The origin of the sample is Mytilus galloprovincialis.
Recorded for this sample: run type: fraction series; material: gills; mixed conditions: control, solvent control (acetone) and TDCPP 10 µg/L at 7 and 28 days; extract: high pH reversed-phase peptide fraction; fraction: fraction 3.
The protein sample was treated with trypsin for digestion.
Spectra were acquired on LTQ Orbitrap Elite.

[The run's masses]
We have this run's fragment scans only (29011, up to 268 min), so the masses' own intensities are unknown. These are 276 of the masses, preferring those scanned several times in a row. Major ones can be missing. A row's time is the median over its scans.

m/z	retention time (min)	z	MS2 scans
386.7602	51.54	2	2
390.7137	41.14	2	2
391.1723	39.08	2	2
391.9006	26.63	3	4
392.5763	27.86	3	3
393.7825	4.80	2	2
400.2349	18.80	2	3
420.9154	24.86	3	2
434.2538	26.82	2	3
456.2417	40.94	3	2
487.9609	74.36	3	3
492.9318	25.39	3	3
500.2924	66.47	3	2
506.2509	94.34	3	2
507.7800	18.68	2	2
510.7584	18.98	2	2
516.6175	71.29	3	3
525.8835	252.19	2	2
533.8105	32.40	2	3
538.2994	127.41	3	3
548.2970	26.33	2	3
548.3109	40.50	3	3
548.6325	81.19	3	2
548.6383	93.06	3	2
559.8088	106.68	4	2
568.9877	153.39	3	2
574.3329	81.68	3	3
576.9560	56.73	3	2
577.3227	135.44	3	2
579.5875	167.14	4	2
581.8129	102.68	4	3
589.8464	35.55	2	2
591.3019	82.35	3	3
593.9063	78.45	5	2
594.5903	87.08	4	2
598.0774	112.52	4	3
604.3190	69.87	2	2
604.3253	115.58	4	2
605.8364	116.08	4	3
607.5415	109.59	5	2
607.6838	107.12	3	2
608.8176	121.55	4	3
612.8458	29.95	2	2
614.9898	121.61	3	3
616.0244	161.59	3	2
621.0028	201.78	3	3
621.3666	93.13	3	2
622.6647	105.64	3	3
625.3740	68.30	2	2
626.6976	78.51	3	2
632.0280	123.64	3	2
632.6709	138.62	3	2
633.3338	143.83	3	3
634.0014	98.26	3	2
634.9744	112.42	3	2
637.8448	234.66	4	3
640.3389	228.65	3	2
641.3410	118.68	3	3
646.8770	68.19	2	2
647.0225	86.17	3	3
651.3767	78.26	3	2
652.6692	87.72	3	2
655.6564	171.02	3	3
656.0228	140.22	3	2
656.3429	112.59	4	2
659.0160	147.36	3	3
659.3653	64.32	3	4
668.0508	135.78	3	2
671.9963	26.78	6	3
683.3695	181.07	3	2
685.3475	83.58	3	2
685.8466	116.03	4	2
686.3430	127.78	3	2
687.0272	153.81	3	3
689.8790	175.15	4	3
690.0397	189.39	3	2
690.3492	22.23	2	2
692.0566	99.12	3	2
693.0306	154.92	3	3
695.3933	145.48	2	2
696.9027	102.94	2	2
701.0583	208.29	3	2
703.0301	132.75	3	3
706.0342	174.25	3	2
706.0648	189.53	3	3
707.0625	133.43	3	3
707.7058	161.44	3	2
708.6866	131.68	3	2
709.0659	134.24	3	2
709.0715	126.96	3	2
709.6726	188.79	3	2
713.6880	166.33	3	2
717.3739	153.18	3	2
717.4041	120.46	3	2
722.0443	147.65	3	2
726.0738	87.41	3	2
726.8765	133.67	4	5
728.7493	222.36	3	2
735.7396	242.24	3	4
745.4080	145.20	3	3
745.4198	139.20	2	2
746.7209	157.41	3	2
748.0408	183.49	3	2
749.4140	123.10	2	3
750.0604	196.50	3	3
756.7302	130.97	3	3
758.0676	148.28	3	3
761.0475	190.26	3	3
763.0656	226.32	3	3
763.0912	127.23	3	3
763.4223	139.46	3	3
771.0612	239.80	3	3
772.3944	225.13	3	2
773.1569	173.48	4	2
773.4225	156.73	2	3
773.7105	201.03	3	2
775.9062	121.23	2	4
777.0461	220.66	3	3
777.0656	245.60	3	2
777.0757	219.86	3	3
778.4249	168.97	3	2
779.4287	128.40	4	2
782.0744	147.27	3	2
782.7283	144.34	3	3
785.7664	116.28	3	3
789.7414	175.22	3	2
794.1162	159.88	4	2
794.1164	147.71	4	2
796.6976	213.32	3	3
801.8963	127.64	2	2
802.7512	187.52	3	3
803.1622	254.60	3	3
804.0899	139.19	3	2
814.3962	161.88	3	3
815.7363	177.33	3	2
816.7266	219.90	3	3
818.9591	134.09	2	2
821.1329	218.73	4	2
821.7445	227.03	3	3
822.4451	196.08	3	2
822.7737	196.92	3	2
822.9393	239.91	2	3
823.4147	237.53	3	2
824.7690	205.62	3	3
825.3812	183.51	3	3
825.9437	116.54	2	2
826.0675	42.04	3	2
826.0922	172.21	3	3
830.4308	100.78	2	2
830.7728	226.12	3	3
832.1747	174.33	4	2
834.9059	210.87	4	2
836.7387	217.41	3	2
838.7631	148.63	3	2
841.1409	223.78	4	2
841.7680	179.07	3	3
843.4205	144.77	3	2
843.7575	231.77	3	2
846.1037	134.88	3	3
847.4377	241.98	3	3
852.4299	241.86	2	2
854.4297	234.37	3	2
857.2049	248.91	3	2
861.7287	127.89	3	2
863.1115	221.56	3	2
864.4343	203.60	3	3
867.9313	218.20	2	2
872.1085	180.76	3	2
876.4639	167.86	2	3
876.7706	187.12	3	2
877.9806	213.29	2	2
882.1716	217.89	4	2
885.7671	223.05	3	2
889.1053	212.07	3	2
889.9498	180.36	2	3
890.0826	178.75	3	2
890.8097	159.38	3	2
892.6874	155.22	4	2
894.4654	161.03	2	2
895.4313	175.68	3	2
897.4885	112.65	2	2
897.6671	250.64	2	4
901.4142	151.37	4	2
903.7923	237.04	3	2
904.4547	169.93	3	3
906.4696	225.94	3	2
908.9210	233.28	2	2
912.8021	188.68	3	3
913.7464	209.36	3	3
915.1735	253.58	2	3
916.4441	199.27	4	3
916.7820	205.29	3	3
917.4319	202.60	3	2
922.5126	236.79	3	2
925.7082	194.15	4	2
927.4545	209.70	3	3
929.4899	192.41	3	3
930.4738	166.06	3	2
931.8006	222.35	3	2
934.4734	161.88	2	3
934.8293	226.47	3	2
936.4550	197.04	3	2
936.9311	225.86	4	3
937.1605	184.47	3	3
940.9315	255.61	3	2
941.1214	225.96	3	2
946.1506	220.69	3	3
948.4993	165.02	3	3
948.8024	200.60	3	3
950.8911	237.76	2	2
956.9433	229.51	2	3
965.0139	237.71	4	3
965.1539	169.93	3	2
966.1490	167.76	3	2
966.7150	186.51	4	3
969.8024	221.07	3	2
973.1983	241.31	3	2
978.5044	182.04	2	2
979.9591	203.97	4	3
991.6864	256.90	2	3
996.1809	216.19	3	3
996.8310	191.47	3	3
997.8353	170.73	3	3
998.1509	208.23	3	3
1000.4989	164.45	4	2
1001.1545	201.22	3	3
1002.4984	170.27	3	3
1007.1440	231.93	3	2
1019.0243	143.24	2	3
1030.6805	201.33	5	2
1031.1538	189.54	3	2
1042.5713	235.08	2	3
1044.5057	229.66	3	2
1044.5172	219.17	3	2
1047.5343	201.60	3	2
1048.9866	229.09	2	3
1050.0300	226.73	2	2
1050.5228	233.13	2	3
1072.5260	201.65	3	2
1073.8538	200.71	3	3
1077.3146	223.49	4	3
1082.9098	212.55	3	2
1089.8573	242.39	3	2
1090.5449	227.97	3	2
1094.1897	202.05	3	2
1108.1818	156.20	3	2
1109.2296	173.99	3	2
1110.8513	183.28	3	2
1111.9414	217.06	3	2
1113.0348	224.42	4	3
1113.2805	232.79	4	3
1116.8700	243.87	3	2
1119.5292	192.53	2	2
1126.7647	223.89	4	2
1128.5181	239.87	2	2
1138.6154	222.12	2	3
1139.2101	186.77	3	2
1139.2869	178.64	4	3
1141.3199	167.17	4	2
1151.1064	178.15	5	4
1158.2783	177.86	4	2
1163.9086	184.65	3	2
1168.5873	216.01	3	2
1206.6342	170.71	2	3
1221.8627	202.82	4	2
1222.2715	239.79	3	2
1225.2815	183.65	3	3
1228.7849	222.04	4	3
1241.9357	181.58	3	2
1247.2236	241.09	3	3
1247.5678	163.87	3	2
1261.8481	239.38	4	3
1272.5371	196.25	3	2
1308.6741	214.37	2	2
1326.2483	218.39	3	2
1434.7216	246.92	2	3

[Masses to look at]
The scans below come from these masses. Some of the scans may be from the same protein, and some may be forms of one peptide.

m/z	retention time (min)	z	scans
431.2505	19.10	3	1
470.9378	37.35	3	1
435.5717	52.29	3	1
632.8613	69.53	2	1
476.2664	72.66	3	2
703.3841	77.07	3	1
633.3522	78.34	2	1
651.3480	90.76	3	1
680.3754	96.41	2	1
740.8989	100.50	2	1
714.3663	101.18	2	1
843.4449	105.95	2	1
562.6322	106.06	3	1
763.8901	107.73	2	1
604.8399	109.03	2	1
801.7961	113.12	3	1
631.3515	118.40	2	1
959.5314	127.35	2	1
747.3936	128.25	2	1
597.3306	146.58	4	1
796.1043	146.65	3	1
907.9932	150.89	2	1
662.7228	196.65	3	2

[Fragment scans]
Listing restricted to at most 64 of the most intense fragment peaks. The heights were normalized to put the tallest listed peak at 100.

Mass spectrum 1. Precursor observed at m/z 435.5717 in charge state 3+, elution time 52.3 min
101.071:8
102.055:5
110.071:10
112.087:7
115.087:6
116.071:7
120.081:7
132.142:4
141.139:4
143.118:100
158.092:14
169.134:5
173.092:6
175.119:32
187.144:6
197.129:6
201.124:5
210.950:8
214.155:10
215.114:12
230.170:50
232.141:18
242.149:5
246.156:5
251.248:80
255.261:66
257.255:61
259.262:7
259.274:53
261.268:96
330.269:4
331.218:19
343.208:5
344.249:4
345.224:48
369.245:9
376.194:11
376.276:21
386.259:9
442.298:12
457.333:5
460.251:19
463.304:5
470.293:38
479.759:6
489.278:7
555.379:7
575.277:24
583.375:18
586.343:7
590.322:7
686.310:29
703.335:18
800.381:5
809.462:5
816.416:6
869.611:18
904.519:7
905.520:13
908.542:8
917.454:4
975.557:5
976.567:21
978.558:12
Matched peaks:
m/z 102.055: E immonium
m/z 112.087: R-NH3 immonium
m/z 158.092: y1-NH3
m/z 175.119: y1
m/z 230.170: cleaved tag
m/z 331.218: b1
m/z 376.194: y3
m/z 489.278: y4
m/z 586.343: b4
m/z 590.322: y5
Best candidate: (tmt)-TPTGETLSNR
Est. probability: 90%
Lower-ranked matches: none
From: Radial spoke head protein 9 homolog (MGAL_10B012726, A0A8B6GLW0)
Probably co-isolated: (tmt)-RTLQDDIGR (3+, m/z 434.92): y2 232.141, y3 345.224, y4 460.251, y5 575.277, y6 703.335, y7 816.416

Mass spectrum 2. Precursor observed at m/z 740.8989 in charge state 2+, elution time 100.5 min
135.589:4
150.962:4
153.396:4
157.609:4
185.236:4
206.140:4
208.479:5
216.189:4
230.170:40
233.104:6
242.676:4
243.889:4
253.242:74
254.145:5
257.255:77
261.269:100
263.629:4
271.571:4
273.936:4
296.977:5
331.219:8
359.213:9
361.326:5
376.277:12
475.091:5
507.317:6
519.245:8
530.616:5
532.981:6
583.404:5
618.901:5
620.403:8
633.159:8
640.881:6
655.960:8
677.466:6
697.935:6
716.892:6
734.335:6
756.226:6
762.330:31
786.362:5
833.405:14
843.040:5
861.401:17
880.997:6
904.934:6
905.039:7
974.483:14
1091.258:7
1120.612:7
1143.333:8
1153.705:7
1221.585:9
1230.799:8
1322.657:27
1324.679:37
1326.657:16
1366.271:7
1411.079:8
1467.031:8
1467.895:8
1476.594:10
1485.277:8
Matched peaks:
m/z 230.170: cleaved tag
m/z 331.219: a1
m/z 359.213: b1
m/z 376.277: y1
m/z 507.317: y2
m/z 519.245: b2
m/z 620.403: y3
m/z 734.335: a4
m/z 762.330: b4
m/z 833.405: a5
m/z 861.401: b5
m/z 974.483: b6
Best candidate: (tmt)-EC(cam)ENVLMK(tmt)
Est. probability: 90%
Lower-ranked matches: none
From: Protein sleepless (MGAL_10B070856, A0A8B6EGK1)

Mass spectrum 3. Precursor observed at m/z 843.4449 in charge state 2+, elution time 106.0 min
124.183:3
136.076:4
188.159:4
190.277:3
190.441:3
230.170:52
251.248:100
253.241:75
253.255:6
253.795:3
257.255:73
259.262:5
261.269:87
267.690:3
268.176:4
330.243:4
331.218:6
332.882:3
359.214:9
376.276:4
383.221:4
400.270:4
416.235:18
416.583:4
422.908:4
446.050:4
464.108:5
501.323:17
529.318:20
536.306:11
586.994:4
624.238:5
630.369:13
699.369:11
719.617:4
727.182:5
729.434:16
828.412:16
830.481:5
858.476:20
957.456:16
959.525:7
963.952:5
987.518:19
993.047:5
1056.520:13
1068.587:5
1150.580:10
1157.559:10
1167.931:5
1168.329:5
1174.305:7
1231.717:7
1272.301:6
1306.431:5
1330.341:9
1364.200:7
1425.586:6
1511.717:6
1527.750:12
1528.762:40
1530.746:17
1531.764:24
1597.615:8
Matched peaks:
m/z 136.076: Y immonium
m/z 230.170: cleaved tag
m/z 331.218: a1
m/z 359.214: b1
m/z 376.276: y1
m/z 416.235: b2
m/z 501.323: a3
m/z 529.318: b3
m/z 536.306: y2
m/z 630.369: b4
m/z 699.369: y3
m/z 729.434: b5
m/z 828.412: y4
m/z 830.481: a6
m/z 858.476: b6
m/z 957.456: y5
m/z 959.525: a7
m/z 987.518: b7
m/z 1056.520: y6
m/z 1150.580: b8
Best candidate: (tmt)-EGITVEEYC(cam)K(tmt)
Est. probability: 99%
Lower-ranked matches: none
From: Calmodulin (MGAL_10B047774, A0A8B6HRY0)

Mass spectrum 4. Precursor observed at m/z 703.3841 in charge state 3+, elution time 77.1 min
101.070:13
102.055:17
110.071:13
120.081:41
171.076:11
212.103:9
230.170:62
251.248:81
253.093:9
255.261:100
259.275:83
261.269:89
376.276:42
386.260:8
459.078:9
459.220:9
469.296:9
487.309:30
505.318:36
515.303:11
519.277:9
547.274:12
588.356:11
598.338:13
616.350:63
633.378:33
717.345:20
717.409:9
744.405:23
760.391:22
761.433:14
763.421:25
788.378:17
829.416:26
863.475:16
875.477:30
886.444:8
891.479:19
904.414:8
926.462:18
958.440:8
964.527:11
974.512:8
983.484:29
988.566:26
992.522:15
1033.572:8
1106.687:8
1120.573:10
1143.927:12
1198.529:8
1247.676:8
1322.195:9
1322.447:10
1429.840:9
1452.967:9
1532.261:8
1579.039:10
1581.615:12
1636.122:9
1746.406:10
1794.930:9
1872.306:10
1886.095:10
Matched peaks:
m/z 101.070: Q immonium
m/z 102.055: a1
m/z 120.081: F immonium
m/z 230.170: cleaved tag
m/z 376.276: y1
m/z 469.296: b2-H2O
m/z 487.309: b2
m/z 505.318: y2
m/z 588.356: a3
m/z 598.338: b3-H2O
m/z 616.350: b3
m/z 633.378: y3
m/z 744.405: y4-NH3
m/z 761.433: y4
m/z 763.421: b4
m/z 875.477: y5
m/z 891.479: b5
m/z 964.527: a6
m/z 974.512: b6-H2O
m/z 988.566: y6
m/z 992.522: b6
m/z 1120.573: b7
Best candidate: EK(tmt)EFQTQLNQQEK(tmt)
Est. probability: 99%
Lower-ranked matches: none
From: Fused (MGAL_10B022898, A0A8B6E5F5)

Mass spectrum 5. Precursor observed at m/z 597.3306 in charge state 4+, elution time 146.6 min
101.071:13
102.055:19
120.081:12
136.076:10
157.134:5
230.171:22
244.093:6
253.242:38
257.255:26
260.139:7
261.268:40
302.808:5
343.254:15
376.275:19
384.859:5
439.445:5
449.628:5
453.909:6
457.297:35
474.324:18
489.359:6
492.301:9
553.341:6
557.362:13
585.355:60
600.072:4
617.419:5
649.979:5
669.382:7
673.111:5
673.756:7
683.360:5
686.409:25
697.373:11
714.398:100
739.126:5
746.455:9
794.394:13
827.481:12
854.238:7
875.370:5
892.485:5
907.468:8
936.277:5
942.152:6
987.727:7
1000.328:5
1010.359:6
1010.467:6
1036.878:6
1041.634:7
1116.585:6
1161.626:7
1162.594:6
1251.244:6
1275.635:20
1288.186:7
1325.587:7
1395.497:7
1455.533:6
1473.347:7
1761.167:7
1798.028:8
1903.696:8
Matched peaks:
m/z 101.071: Q immonium
m/z 102.055: E immonium
m/z 230.171: cleaved tag
m/z 343.254: b1
m/z 376.275: y1
m/z 457.297: b2
m/z 489.359: y2
m/z 557.362: a3
m/z 585.355: b3
m/z 617.419: y3
m/z 697.373: b4-NH3
m/z 714.398: b4
m/z 746.455: y4
m/z 827.481: b5
Best candidate: (tmt)-LNQELQDALDDREQLK(tmt)
Est. probability: 99%
Lower-ranked matches: none
From: Fused (MGAL_10B022898, A0A8B6E5F5)

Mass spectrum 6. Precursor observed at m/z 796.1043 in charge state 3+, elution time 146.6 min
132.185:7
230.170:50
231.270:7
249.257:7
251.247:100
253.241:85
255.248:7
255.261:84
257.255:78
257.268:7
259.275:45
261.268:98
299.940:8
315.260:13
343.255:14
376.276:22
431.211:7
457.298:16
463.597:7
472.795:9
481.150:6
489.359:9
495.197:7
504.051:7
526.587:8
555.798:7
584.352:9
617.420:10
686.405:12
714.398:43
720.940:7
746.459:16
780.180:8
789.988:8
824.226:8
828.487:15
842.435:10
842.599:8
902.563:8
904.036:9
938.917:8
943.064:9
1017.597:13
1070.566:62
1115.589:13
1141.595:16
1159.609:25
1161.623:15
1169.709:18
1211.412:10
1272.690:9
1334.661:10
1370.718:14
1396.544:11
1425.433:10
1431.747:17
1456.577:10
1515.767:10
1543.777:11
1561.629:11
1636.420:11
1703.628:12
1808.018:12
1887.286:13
Same neutral mass as scan 5, in a different charge state and at about the same time. The peaks in common include that scan's b1, b2, b4, y1, y2, y3 and y4.
Matched peaks:
m/z 230.170: cleaved tag
m/z 315.260: a1
m/z 343.255: b1
m/z 376.276: y1
m/z 457.298: b2
m/z 489.359: y2
m/z 617.420: y3
m/z 686.405: a4
m/z 714.398: b4
m/z 746.459: y4
m/z 902.563: y5
m/z 1017.597: y6
m/z 1070.566: b7
m/z 1115.589: y7-NH3
m/z 1141.595: b8
m/z 1431.747: y10
Best candidate: (tmt)-LNQELQDALDDREQLK(tmt)
Est. probability: 99%
Lower-ranked matches: none
From: Fused (MGAL_10B022898, A0A8B6E5F5)

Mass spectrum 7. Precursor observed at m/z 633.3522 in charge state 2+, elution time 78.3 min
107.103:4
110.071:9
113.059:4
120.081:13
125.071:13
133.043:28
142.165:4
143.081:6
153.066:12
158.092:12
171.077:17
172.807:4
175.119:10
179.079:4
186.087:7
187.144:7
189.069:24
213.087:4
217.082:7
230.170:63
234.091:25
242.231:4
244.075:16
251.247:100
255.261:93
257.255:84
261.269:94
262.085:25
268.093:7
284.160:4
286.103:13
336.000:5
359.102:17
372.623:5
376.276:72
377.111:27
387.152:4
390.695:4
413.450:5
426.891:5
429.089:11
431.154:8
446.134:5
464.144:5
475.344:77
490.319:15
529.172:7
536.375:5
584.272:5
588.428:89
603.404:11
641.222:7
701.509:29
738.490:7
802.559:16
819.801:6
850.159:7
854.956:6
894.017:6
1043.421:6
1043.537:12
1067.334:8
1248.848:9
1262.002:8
Matched peaks:
m/z 133.043: a1
m/z 230.170: cleaved tag
m/z 234.091: a2
m/z 244.075: b2-H2O
m/z 262.085: b2
m/z 359.102: b3-H2O
m/z 376.276: y1
m/z 377.111: b3
m/z 446.134: b4-H2O
m/z 464.144: b4
m/z 475.344: y2
m/z 588.428: y3
m/z 701.509: y4
m/z 802.559: y5
Best candidate: C(cam)TDSTIIVK(tmt)
Est. probability: 99%
Lower-ranked matches: none
From: Adenylyl cyclase-associated protein (MGAL_10B040903, A0A8B6D2D4)

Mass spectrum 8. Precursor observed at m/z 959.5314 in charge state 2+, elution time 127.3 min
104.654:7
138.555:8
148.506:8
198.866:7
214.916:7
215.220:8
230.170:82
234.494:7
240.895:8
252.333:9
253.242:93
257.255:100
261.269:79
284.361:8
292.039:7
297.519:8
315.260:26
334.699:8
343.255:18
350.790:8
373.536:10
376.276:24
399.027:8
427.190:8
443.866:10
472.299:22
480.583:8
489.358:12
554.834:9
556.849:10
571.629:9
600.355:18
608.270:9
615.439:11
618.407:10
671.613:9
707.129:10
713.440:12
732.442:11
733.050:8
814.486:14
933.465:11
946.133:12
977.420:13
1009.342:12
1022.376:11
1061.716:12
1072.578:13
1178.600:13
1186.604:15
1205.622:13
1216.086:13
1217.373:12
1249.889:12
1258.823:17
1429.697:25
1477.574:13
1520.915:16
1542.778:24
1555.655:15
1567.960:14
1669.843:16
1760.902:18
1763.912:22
Matched peaks:
m/z 230.170: cleaved tag
m/z 315.260: a1
m/z 343.255: b1
m/z 376.276: y1
m/z 472.299: b2
m/z 489.358: y2
m/z 600.355: b3
m/z 618.407: y3
m/z 713.440: b4
m/z 732.442: y4
m/z 814.486: b5
m/z 1072.578: b7
m/z 1186.604: b8
m/z 1205.622: y8
m/z 1429.697: b10
m/z 1542.778: b11
Best candidate: (tmt)-IEQLTEENNELK(tmt)
Est. probability: 99%
Lower-ranked matches: none
From: c-Myc-binding protein (MGAL_10B092677, A0A8B6GPL4)

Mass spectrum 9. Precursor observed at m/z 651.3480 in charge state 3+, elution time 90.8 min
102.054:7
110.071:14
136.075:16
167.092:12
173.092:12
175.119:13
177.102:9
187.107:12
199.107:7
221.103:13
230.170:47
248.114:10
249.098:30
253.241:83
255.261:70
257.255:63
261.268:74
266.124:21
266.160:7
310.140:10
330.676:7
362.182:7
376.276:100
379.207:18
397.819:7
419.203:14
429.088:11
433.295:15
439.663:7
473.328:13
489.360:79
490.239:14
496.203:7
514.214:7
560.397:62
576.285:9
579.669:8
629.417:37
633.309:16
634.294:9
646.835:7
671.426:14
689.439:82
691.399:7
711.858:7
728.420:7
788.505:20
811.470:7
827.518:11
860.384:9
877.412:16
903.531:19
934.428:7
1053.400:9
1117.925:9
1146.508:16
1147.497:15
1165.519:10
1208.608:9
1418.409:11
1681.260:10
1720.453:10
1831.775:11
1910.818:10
Matched peaks:
m/z 102.054: E immonium
m/z 110.071: H immonium
m/z 173.092: int TA
m/z 230.170: cleaved tag
m/z 248.114: b2-H2O
m/z 249.098: b2-NH3
m/z 266.124: b2
m/z 362.182: b3-NH3
m/z 376.276: y1
m/z 379.207: b3
m/z 419.203: b4-NH3
m/z 489.360: y2
m/z 490.239: b5-NH3
m/z 514.214: int PETAD
m/z 560.397: y3
m/z 576.285: b6-H2O
m/z 633.309: b7-H2O
m/z 634.294: b7-NH3
m/z 671.426: y4-H2O
m/z 689.439: y4
m/z 788.505: y5
m/z 860.384: b9-NH3
m/z 877.412: b9
m/z 903.531: y6
m/z 1146.508: b12-H2O
m/z 1147.497: b12-NH3
Best candidate: QHLGASGPETADVEALK(tmt)
Est. probability: 99%
Lower-ranked matches: none
From: c-Myc-binding protein (MGAL_10B092677, A0A8B6GPL4)

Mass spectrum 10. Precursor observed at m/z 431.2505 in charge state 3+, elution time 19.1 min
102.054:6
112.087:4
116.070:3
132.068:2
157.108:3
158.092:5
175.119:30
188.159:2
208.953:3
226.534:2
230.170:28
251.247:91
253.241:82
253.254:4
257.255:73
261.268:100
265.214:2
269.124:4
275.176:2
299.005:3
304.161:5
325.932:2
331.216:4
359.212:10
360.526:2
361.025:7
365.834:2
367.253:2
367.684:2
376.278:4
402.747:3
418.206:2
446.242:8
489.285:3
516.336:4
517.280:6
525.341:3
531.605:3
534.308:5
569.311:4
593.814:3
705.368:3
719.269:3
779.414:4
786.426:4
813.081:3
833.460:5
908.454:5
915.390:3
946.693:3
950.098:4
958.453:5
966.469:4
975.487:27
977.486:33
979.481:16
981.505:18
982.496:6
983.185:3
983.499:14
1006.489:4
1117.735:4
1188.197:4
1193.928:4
Matched peaks:
m/z 102.054: E immonium
m/z 112.087: R-NH3 immonium
m/z 157.108: y1-H2O
m/z 158.092: y1-NH3
m/z 175.119: y1
m/z 230.170: cleaved tag
m/z 304.161: y2
m/z 331.216: a1
m/z 359.212: b1
m/z 418.206: y3
m/z 446.242: b2
m/z 489.285: a3
m/z 517.280: b3
Best candidate: (tmt)-ESAK(tmt)NER
Est. probability: 80%
Lower-ranked matches: none
From: Transgelin (MGAL_10B074503, A0A8B6CWL2), if the peptide is right

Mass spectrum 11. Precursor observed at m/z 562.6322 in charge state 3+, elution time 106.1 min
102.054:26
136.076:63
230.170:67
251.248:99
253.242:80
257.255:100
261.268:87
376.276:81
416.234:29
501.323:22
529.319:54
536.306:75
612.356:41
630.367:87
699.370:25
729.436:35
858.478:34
The same neutral mass as scan 3, at another charge and at about the same time. The peaks in common include that scan's b2, b3, b4, b5, b6, y1, y2 and y3.
Matched peaks:
m/z 102.054: E immonium
m/z 136.076: Y immonium
m/z 230.170: cleaved tag
m/z 376.276: y1
m/z 416.234: b2
m/z 501.323: a3
m/z 529.319: b3
m/z 536.306: y2
m/z 612.356: b4-H2O
m/z 630.367: b4
m/z 699.370: y3
m/z 729.436: b5
m/z 858.478: b6
Best candidate: (tmt)-EGITVEEYC(cam)K(tmt)
Est. probability: 99%
Lower-ranked matches: none
From: Calmodulin (MGAL_10B047774, A0A8B6HRY0)

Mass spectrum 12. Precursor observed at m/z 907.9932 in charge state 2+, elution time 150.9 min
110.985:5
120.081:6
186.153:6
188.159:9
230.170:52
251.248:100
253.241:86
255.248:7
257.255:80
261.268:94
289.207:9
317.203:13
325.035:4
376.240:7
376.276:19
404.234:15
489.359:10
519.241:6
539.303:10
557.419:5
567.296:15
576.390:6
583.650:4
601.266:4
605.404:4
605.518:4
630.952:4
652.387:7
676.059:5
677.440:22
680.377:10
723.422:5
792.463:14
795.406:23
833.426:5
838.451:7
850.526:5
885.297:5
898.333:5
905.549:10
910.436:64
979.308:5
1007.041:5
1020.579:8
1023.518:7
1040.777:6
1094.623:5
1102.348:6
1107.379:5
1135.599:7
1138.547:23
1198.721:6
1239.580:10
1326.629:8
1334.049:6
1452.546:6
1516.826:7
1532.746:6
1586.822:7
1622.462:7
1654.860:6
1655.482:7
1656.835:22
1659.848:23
Matched peaks:
m/z 230.170: cleaved tag
m/z 289.207: a1
m/z 317.203: b1
m/z 376.240: a2
m/z 376.276: y1
m/z 404.234: b2
m/z 489.359: y2
m/z 539.303: a3
m/z 567.296: b3
m/z 576.390: y3
m/z 652.387: a4
m/z 677.440: y4
m/z 680.377: b4
m/z 792.463: y5
m/z 795.406: b5
m/z 905.549: y6
m/z 910.436: b6
m/z 1020.579: y7
m/z 1023.518: b7
m/z 1135.599: y8
m/z 1138.547: b8
m/z 1239.580: b9
m/z 1326.629: b10
Best candidate: (tmt)-SSYLDDIDTSLK(tmt)
Est. probability: 99%
Lower-ranked matches: none
From: Fused (MGAL_10B022898, A0A8B6E5F5)

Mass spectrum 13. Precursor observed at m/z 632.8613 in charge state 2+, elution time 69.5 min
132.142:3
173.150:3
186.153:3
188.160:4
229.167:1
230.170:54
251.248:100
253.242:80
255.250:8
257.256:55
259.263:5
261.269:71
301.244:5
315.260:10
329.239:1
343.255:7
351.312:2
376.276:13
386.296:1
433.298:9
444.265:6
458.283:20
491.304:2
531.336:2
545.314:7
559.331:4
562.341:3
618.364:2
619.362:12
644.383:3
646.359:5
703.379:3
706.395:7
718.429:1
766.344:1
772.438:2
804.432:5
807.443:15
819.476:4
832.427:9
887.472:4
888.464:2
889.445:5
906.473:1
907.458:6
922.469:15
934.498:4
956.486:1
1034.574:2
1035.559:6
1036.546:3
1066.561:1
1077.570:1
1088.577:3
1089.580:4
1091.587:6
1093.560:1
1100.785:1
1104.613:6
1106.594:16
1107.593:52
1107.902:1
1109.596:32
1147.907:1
Matched peaks:
m/z 230.170: cleaved tag
m/z 315.260: a1
m/z 343.255: b1
m/z 376.276: y1
m/z 433.298: y2
m/z 458.283: b2
m/z 531.336: a3
m/z 545.314: y3-NH3
m/z 559.331: b3
m/z 562.341: y3
m/z 618.364: a4
m/z 619.362: y4
m/z 646.359: b4
m/z 703.379: b5
m/z 706.395: y5
m/z 804.432: a6
m/z 807.443: y6
m/z 832.427: b6
m/z 889.445: b7
m/z 922.469: y7
Best candidate: (tmt)-LDTSGEGK(tmt)
Est. probability: 99%
Lower-ranked matches: none
From: Sulfhydryl light chain (MGAL_10B031769, A0A8B6CFE5)

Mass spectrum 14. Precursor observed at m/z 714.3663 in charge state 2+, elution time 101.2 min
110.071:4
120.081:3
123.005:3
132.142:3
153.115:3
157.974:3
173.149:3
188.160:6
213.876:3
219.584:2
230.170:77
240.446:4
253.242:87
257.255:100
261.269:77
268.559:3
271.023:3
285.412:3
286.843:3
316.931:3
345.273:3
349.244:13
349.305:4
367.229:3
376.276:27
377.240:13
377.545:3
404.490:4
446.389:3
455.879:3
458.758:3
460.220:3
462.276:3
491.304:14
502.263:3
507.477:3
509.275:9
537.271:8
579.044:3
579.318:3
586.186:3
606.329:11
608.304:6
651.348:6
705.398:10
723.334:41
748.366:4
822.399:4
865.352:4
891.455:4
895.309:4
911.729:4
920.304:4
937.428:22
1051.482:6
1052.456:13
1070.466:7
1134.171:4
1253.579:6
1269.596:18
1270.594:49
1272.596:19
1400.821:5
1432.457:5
Matched peaks:
m/z 120.081: F immonium
m/z 230.170: cleaved tag
m/z 349.244: a1
m/z 376.276: y1
m/z 377.240: b1
m/z 491.304: y2
m/z 509.275: a2
m/z 537.271: b2
m/z 606.329: y3
m/z 608.304: b3
m/z 705.398: y4
m/z 723.334: b4
m/z 822.399: b5
m/z 891.455: y6
m/z 937.428: b6
m/z 1051.482: y7
m/z 1052.456: b7
Best candidate: (tmt)-FC(cam)ADVDDK(tmt)
Est. probability: 99%
Lower-ranked matches: none
From: Sulfhydryl light chain (MGAL_10B069198, A0A8B6CHC6)

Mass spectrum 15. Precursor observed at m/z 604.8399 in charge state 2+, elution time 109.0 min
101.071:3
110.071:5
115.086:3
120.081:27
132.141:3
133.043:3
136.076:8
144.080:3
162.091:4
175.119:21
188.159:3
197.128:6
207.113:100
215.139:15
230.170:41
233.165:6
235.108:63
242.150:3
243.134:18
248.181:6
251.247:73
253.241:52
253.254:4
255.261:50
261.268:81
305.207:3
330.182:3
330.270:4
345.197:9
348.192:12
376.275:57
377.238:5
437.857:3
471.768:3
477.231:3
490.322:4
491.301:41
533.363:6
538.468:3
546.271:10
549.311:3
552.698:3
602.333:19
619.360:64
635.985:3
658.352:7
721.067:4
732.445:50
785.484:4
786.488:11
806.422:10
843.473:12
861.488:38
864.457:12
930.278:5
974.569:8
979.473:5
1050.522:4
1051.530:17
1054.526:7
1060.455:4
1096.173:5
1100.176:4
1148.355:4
Matched peaks:
m/z 101.071: Q immonium
m/z 120.081: F immonium
m/z 207.113: a2
m/z 215.139: int IE-CO
m/z 230.170: cleaved tag
m/z 235.108: b2
m/z 242.150: int LQ
m/z 243.134: int IE
m/z 330.182: b3-H2O
m/z 348.192: b3
m/z 376.275: y1
m/z 477.231: b4
m/z 491.301: y2
m/z 602.333: y3-NH3
m/z 619.360: y3
m/z 732.445: y4
m/z 843.473: y5-H2O
m/z 861.488: y5
m/z 974.569: y6
Best candidate: SFIELQDK(tmt)
Est. probability: 99%
Lower-ranked matches: none
From: Phenylalanyl-tRNA synthetase beta chain (MGAL_10B005185, A0A8B6HDM8)

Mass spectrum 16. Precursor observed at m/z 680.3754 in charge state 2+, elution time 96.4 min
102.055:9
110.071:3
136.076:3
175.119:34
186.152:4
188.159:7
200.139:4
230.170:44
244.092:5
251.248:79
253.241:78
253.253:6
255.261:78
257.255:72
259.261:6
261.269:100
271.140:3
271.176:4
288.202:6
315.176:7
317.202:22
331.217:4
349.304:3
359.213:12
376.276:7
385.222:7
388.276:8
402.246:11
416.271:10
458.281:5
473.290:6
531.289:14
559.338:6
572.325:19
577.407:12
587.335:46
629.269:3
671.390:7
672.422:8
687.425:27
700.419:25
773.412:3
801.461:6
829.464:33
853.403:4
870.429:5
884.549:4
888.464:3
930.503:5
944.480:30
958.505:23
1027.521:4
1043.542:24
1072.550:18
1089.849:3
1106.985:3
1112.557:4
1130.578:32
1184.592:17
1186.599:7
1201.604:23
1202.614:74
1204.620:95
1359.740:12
Matched peaks:
m/z 102.055: E immonium
m/z 175.119: y1
m/z 230.170: cleaved tag
m/z 271.140: int VGN
m/z 271.176: y2-NH3
m/z 288.202: y2
m/z 317.202: b1
m/z 385.222: y3-NH3
m/z 388.276: a2
m/z 402.246: y3
m/z 416.271: b2
m/z 473.290: b3
m/z 531.289: y4
m/z 559.338: a4
m/z 587.335: b4
m/z 672.422: a5
m/z 700.419: b5
m/z 773.412: y6
m/z 829.464: b6
m/z 870.429: y7-NH3
m/z 944.480: y8
m/z 958.505: b7
m/z 1043.542: y9
m/z 1072.550: b8
m/z 1359.740: prec
Best candidate: (tmt)-SVGNLEENLR
Est. probability: 99%
Lower-ranked matches: none
From: Fused (MGAL_10B022898, A0A8B6E5F5)

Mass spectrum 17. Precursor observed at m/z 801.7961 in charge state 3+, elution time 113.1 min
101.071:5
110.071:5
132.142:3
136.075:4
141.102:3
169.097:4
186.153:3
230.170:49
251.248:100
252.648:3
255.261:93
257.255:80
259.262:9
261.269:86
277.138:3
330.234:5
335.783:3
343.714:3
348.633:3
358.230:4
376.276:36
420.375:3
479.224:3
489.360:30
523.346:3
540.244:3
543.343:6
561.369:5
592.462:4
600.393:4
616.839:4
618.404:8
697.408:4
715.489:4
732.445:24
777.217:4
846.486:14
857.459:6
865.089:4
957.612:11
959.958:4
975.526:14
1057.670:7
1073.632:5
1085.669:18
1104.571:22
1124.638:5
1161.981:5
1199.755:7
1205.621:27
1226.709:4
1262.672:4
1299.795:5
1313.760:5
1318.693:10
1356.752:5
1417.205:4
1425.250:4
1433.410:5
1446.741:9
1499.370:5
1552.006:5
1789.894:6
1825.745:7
Relative to scan 8, the neutral mass is about 485.32 Da heavier. Recurring here: scan 8's y1, y2, y3, y4 and y8. Shifted by that mass: scan 8's b2 to 957.612 (b4 here), b3 to 1085.669 (b5 here), b5 to 1299.795 (b7 here).
Matched peaks:
m/z 101.071: Q immonium
m/z 230.170: cleaved tag
m/z 330.234: a1
m/z 358.230: b1
m/z 376.276: y1
m/z 489.360: y2
m/z 543.343: b5^2
m/z 600.393: y3-H2O
m/z 618.404: y3
m/z 715.489: b2
m/z 732.445: y4
m/z 846.486: y5
m/z 957.612: b4
m/z 975.526: y6
m/z 1057.670: a5
m/z 1085.669: b5
m/z 1104.571: y7
m/z 1205.621: y8
m/z 1299.795: b7
m/z 1318.693: y9
m/z 1446.741: y10
Best candidate: (tmt)-QK(tmt)IEQLTEENNELK(tmt)
Est. probability: 99%
Lower-ranked matches: none
From: c-Myc-binding protein (MGAL_10B092677, A0A8B6GPL4)

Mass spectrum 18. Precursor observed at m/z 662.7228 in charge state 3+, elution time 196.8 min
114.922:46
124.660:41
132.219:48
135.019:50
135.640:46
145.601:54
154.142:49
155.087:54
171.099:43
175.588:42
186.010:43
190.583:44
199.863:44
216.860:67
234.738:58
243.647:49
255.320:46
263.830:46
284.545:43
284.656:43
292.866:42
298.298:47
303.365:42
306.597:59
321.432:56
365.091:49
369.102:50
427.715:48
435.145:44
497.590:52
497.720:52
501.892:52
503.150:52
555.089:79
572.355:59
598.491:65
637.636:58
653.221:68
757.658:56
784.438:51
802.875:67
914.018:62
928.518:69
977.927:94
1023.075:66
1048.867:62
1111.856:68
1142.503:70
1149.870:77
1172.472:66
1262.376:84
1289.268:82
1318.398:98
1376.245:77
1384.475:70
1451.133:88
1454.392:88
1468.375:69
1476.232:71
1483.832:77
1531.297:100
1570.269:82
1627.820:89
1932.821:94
Matched peaks: no assignments
Best candidate: unidentified

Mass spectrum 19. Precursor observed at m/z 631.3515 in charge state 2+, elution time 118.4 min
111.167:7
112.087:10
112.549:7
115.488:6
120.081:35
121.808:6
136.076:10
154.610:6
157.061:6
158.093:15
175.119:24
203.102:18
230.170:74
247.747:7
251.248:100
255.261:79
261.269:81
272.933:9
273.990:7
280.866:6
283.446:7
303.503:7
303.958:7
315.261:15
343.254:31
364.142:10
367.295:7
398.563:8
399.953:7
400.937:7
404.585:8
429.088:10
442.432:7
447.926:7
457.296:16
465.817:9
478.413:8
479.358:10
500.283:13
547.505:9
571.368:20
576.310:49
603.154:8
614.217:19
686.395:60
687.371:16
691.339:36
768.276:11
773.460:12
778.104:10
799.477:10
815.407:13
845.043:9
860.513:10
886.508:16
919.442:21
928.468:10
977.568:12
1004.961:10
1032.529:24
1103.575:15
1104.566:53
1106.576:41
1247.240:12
Matched peaks:
m/z 112.087: R-NH3 immonium
m/z 158.093: y1-NH3
m/z 175.119: y1
m/z 230.170: cleaved tag
m/z 315.261: a1
m/z 343.254: b1
m/z 571.368: b3
m/z 576.310: y5
m/z 686.395: b4
m/z 691.339: y6
m/z 799.477: b5
m/z 886.508: b6
m/z 919.442: y8
Best candidate: (tmt)-LLDDLSSNR
Est. probability: 99%
Lower-ranked matches: none
From: Doublecortin domain-containing protein (MGAL_10B029054, A0A8B6DSZ8)

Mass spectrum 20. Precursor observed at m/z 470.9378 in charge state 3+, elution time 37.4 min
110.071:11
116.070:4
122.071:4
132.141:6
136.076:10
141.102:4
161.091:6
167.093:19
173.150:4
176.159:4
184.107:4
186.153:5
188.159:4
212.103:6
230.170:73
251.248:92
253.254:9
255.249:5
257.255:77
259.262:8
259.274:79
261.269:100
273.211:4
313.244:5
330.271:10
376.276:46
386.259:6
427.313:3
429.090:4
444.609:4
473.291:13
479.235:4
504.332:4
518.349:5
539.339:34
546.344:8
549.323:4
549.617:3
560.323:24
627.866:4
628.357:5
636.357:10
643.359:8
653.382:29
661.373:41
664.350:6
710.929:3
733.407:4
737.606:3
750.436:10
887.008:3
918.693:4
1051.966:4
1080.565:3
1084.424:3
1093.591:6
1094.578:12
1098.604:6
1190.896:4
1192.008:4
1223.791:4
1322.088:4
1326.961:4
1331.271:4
Matched peaks:
m/z 136.076: Y immonium
m/z 161.091: a2
m/z 230.170: cleaved tag
m/z 376.276: y1
m/z 518.349: a3
m/z 539.339: y2
m/z 546.344: b3
m/z 560.323: int SK(tmt)D
m/z 636.357: y3-NH3
m/z 643.359: b4-H2O
m/z 653.382: y3
m/z 661.373: b4
m/z 733.407: y4-NH3
m/z 750.436: y4
Best candidate: TSK(tmt)DPNYK(tmt)
Est. probability: 99%
Lower-ranked matches: none
From: Uncharacterized protein (MGAL_10B091550, A0A8B6EZJ4)

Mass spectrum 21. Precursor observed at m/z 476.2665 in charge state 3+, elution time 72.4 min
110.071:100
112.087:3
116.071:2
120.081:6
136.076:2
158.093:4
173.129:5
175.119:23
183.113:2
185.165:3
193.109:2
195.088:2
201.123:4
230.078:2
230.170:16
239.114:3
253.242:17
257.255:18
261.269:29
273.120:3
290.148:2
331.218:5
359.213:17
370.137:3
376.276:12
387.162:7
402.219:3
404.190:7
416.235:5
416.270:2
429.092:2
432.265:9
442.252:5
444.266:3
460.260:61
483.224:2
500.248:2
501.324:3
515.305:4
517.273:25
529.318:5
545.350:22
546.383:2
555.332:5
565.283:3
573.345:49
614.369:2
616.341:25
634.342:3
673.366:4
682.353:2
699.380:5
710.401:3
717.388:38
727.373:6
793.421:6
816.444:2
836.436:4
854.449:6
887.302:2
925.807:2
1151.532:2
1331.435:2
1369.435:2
Matched peaks:
m/z 110.071: H immonium
m/z 112.087: R-NH3 immonium
m/z 158.093: y1-NH3
m/z 173.129: int TV-CO
m/z 175.119: y1
m/z 183.113: int TV-H2O
m/z 201.123: int TV
m/z 230.078: int ND
m/z 230.170: cleaved tag
m/z 239.114: int HT
m/z 273.120: y2-NH3
m/z 290.148: y2
m/z 331.218: a1
m/z 359.213: b1
m/z 387.162: y3-NH3
m/z 404.190: y3
m/z 432.265: a2
m/z 442.252: b2-H2O
m/z 460.260: b2
m/z 500.248: y4-NH3
m/z 517.273: y4
m/z 545.350: a3
m/z 555.332: b3-H2O
m/z 573.345: b3
m/z 616.341: y5
m/z 699.380: y6-H2O
m/z 710.401: b4
m/z 717.388: y6
m/z 836.436: y7-H2O
m/z 854.449: y7
Best candidate: (tmt)-ETIHTVLNDR
Est. probability: 99%
Lower-ranked matches: none
From: Tctex1 domain-containing protein 2 (MGAL_10B016083, A0A8B6ER90)

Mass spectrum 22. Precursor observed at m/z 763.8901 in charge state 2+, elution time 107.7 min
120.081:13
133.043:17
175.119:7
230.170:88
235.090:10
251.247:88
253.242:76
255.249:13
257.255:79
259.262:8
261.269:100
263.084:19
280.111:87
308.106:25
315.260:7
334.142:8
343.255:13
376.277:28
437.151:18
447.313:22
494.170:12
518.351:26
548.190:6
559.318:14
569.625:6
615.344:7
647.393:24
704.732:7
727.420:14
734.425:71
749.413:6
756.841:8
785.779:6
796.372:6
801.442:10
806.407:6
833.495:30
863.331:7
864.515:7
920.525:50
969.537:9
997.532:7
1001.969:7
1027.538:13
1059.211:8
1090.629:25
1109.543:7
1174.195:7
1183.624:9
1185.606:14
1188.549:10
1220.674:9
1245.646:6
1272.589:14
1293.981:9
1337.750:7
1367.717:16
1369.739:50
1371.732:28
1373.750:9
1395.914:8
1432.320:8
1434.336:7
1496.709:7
Matched peaks:
m/z 120.081: F immonium
m/z 133.043: a1
m/z 230.170: cleaved tag
m/z 280.111: a2
m/z 308.106: b2
m/z 334.142: int FEG
m/z 376.277: y1
m/z 437.151: b3
m/z 447.313: y2
m/z 494.170: b4
m/z 518.351: y3
m/z 647.393: y4
m/z 734.425: y5
m/z 833.495: y6
m/z 920.525: y7
m/z 1090.629: y9
Best candidate: C(cam)FEGLSVSEAAK(tmt)
Est. probability: 99%
Lower-ranked matches: none
From: Radial spoke head protein 9 homolog (MGAL_10B012726, A0A8B6GLW0)

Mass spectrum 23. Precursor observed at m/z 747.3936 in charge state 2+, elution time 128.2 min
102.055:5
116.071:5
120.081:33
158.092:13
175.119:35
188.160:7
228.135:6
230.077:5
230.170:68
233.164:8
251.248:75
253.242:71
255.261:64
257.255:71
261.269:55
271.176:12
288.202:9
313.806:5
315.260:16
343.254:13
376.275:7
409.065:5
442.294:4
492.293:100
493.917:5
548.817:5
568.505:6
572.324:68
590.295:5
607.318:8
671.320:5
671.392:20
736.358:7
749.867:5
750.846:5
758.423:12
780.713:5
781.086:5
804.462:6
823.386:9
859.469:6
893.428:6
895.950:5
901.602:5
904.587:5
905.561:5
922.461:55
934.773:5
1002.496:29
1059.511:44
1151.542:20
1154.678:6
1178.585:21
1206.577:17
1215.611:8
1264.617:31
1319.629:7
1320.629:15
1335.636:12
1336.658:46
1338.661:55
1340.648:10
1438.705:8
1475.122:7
Matched peaks:
m/z 102.055: E immonium
m/z 120.081: F immonium
m/z 158.092: y1-NH3
m/z 175.119: y1
m/z 230.077: int ND
m/z 230.170: cleaved tag
m/z 271.176: y2-NH3
m/z 288.202: y2
m/z 315.260: a1
m/z 343.254: b1
m/z 492.293: y4
m/z 572.324: b3
m/z 590.295: y5-NH3
m/z 607.318: y5
m/z 671.392: b4
m/z 736.358: y6
m/z 758.423: b5
m/z 823.386: y7
m/z 922.461: y8
m/z 1002.496: b7
m/z 1059.511: b8
m/z 1151.542: y10
m/z 1178.585: a9
m/z 1206.577: b9
Best candidate: (tmt)-LNDVSEDGFIR
Est. probability: 99%
Lower-ranked matches: none
From: Calmodulin (MGAL_10B047774, A0A8B6HRY0)

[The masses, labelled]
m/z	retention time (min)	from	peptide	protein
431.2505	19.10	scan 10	(tmt)-ESAK(tmt)NER (uncertain)	Transgelin (A0A8B6CWL2), if the peptide is right
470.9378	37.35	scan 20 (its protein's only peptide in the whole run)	TSK(tmt)DPNYK(tmt)	Uncharacterized protein (A0A8B6EZJ4) (rests on one peptide)
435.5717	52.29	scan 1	(tmt)-TPTGETLSNR	Radial spoke head protein 9 homolog (A0A8B6GLW0)
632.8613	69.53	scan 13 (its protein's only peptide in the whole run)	(tmt)-LDTSGEGK(tmt)	Sulfhydryl light chain (A0A8B6CFE5) (rests on one peptide)
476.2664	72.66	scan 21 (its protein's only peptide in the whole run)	(tmt)-ETIHTVLNDR	Tctex1 domain-containing protein 2 (A0A8B6ER90) (rests on one peptide)
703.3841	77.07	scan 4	EK(tmt)EFQTQLNQQEK(tmt)	Fused (A0A8B6E5F5)
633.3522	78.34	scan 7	C(cam)TDSTIIVK(tmt)	Adenylyl cyclase-associated protein (A0A8B6D2D4)
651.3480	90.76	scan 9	QHLGASGPETADVEALK(tmt)	c-Myc-binding protein (A0A8B6GPL4)
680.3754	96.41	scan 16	(tmt)-SVGNLEENLR	Fused (A0A8B6E5F5)
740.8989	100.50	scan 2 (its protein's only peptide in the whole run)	(tmt)-EC(cam)ENVLMK(tmt)	Protein sleepless (A0A8B6EGK1) (rests on one peptide)
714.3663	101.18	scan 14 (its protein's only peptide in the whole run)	(tmt)-FC(cam)ADVDDK(tmt)	Sulfhydryl light chain (A0A8B6CHC6) (rests on one peptide)
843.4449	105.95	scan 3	(tmt)-EGITVEEYC(cam)K(tmt)	Calmodulin (A0A8B6HRY0)
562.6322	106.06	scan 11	(tmt)-EGITVEEYC(cam)K(tmt)	Calmodulin (A0A8B6HRY0)
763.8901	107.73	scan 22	C(cam)FEGLSVSEAAK(tmt)	Radial spoke head protein 9 homolog (A0A8B6GLW0)
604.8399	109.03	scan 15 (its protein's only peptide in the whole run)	SFIELQDK(tmt)	Phenylalanyl-tRNA synthetase beta chain (A0A8B6HDM8) (rests on one peptide)
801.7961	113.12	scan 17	(tmt)-QK(tmt)IEQLTEENNELK(tmt)	c-Myc-binding protein (A0A8B6GPL4)
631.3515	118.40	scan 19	(tmt)-LLDDLSSNR	Doublecortin domain-containing protein (A0A8B6DSZ8)
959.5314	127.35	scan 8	(tmt)-IEQLTEENNELK(tmt)	c-Myc-binding protein (A0A8B6GPL4)
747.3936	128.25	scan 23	(tmt)-LNDVSEDGFIR	Calmodulin (A0A8B6HRY0)
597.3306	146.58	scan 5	(tmt)-LNQELQDALDDREQLK(tmt)	Fused (A0A8B6E5F5)
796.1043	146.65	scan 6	(tmt)-LNQELQDALDDREQLK(tmt)	Fused (A0A8B6E5F5)
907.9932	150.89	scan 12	(tmt)-SSYLDDIDTSLK(tmt)	Fused (A0A8B6E5F5)
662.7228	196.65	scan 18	not assigned	-

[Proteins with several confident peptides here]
- Scans 1 and 22: 2 peptides of Radial spoke head protein 9 homolog (MGAL_10B012726, A0A8B6GLW0). These scans cover residues 204-225 of its 318 residues.
- Scans 3, 11 and 23: 2 peptides of Calmodulin (MGAL_10B047774, A0A8B6HRY0). These scans cover residues 10-20 and 70-79 of its 160 residues.
- Scans 4, 5, 6, 12 and 16: 4 peptides of Fused (MGAL_10B022898, A0A8B6E5F5). These scans cover residues 900-915, 1015-1024, 1105-1117 and 1249-1260 of its 1267 residues.
- Scans 8, 9 and 17: 3 peptides of c-Myc-binding protein (MGAL_10B092677, A0A8B6GPL4). These scans cover residues 48-64 and 72-85 of its 126 residues.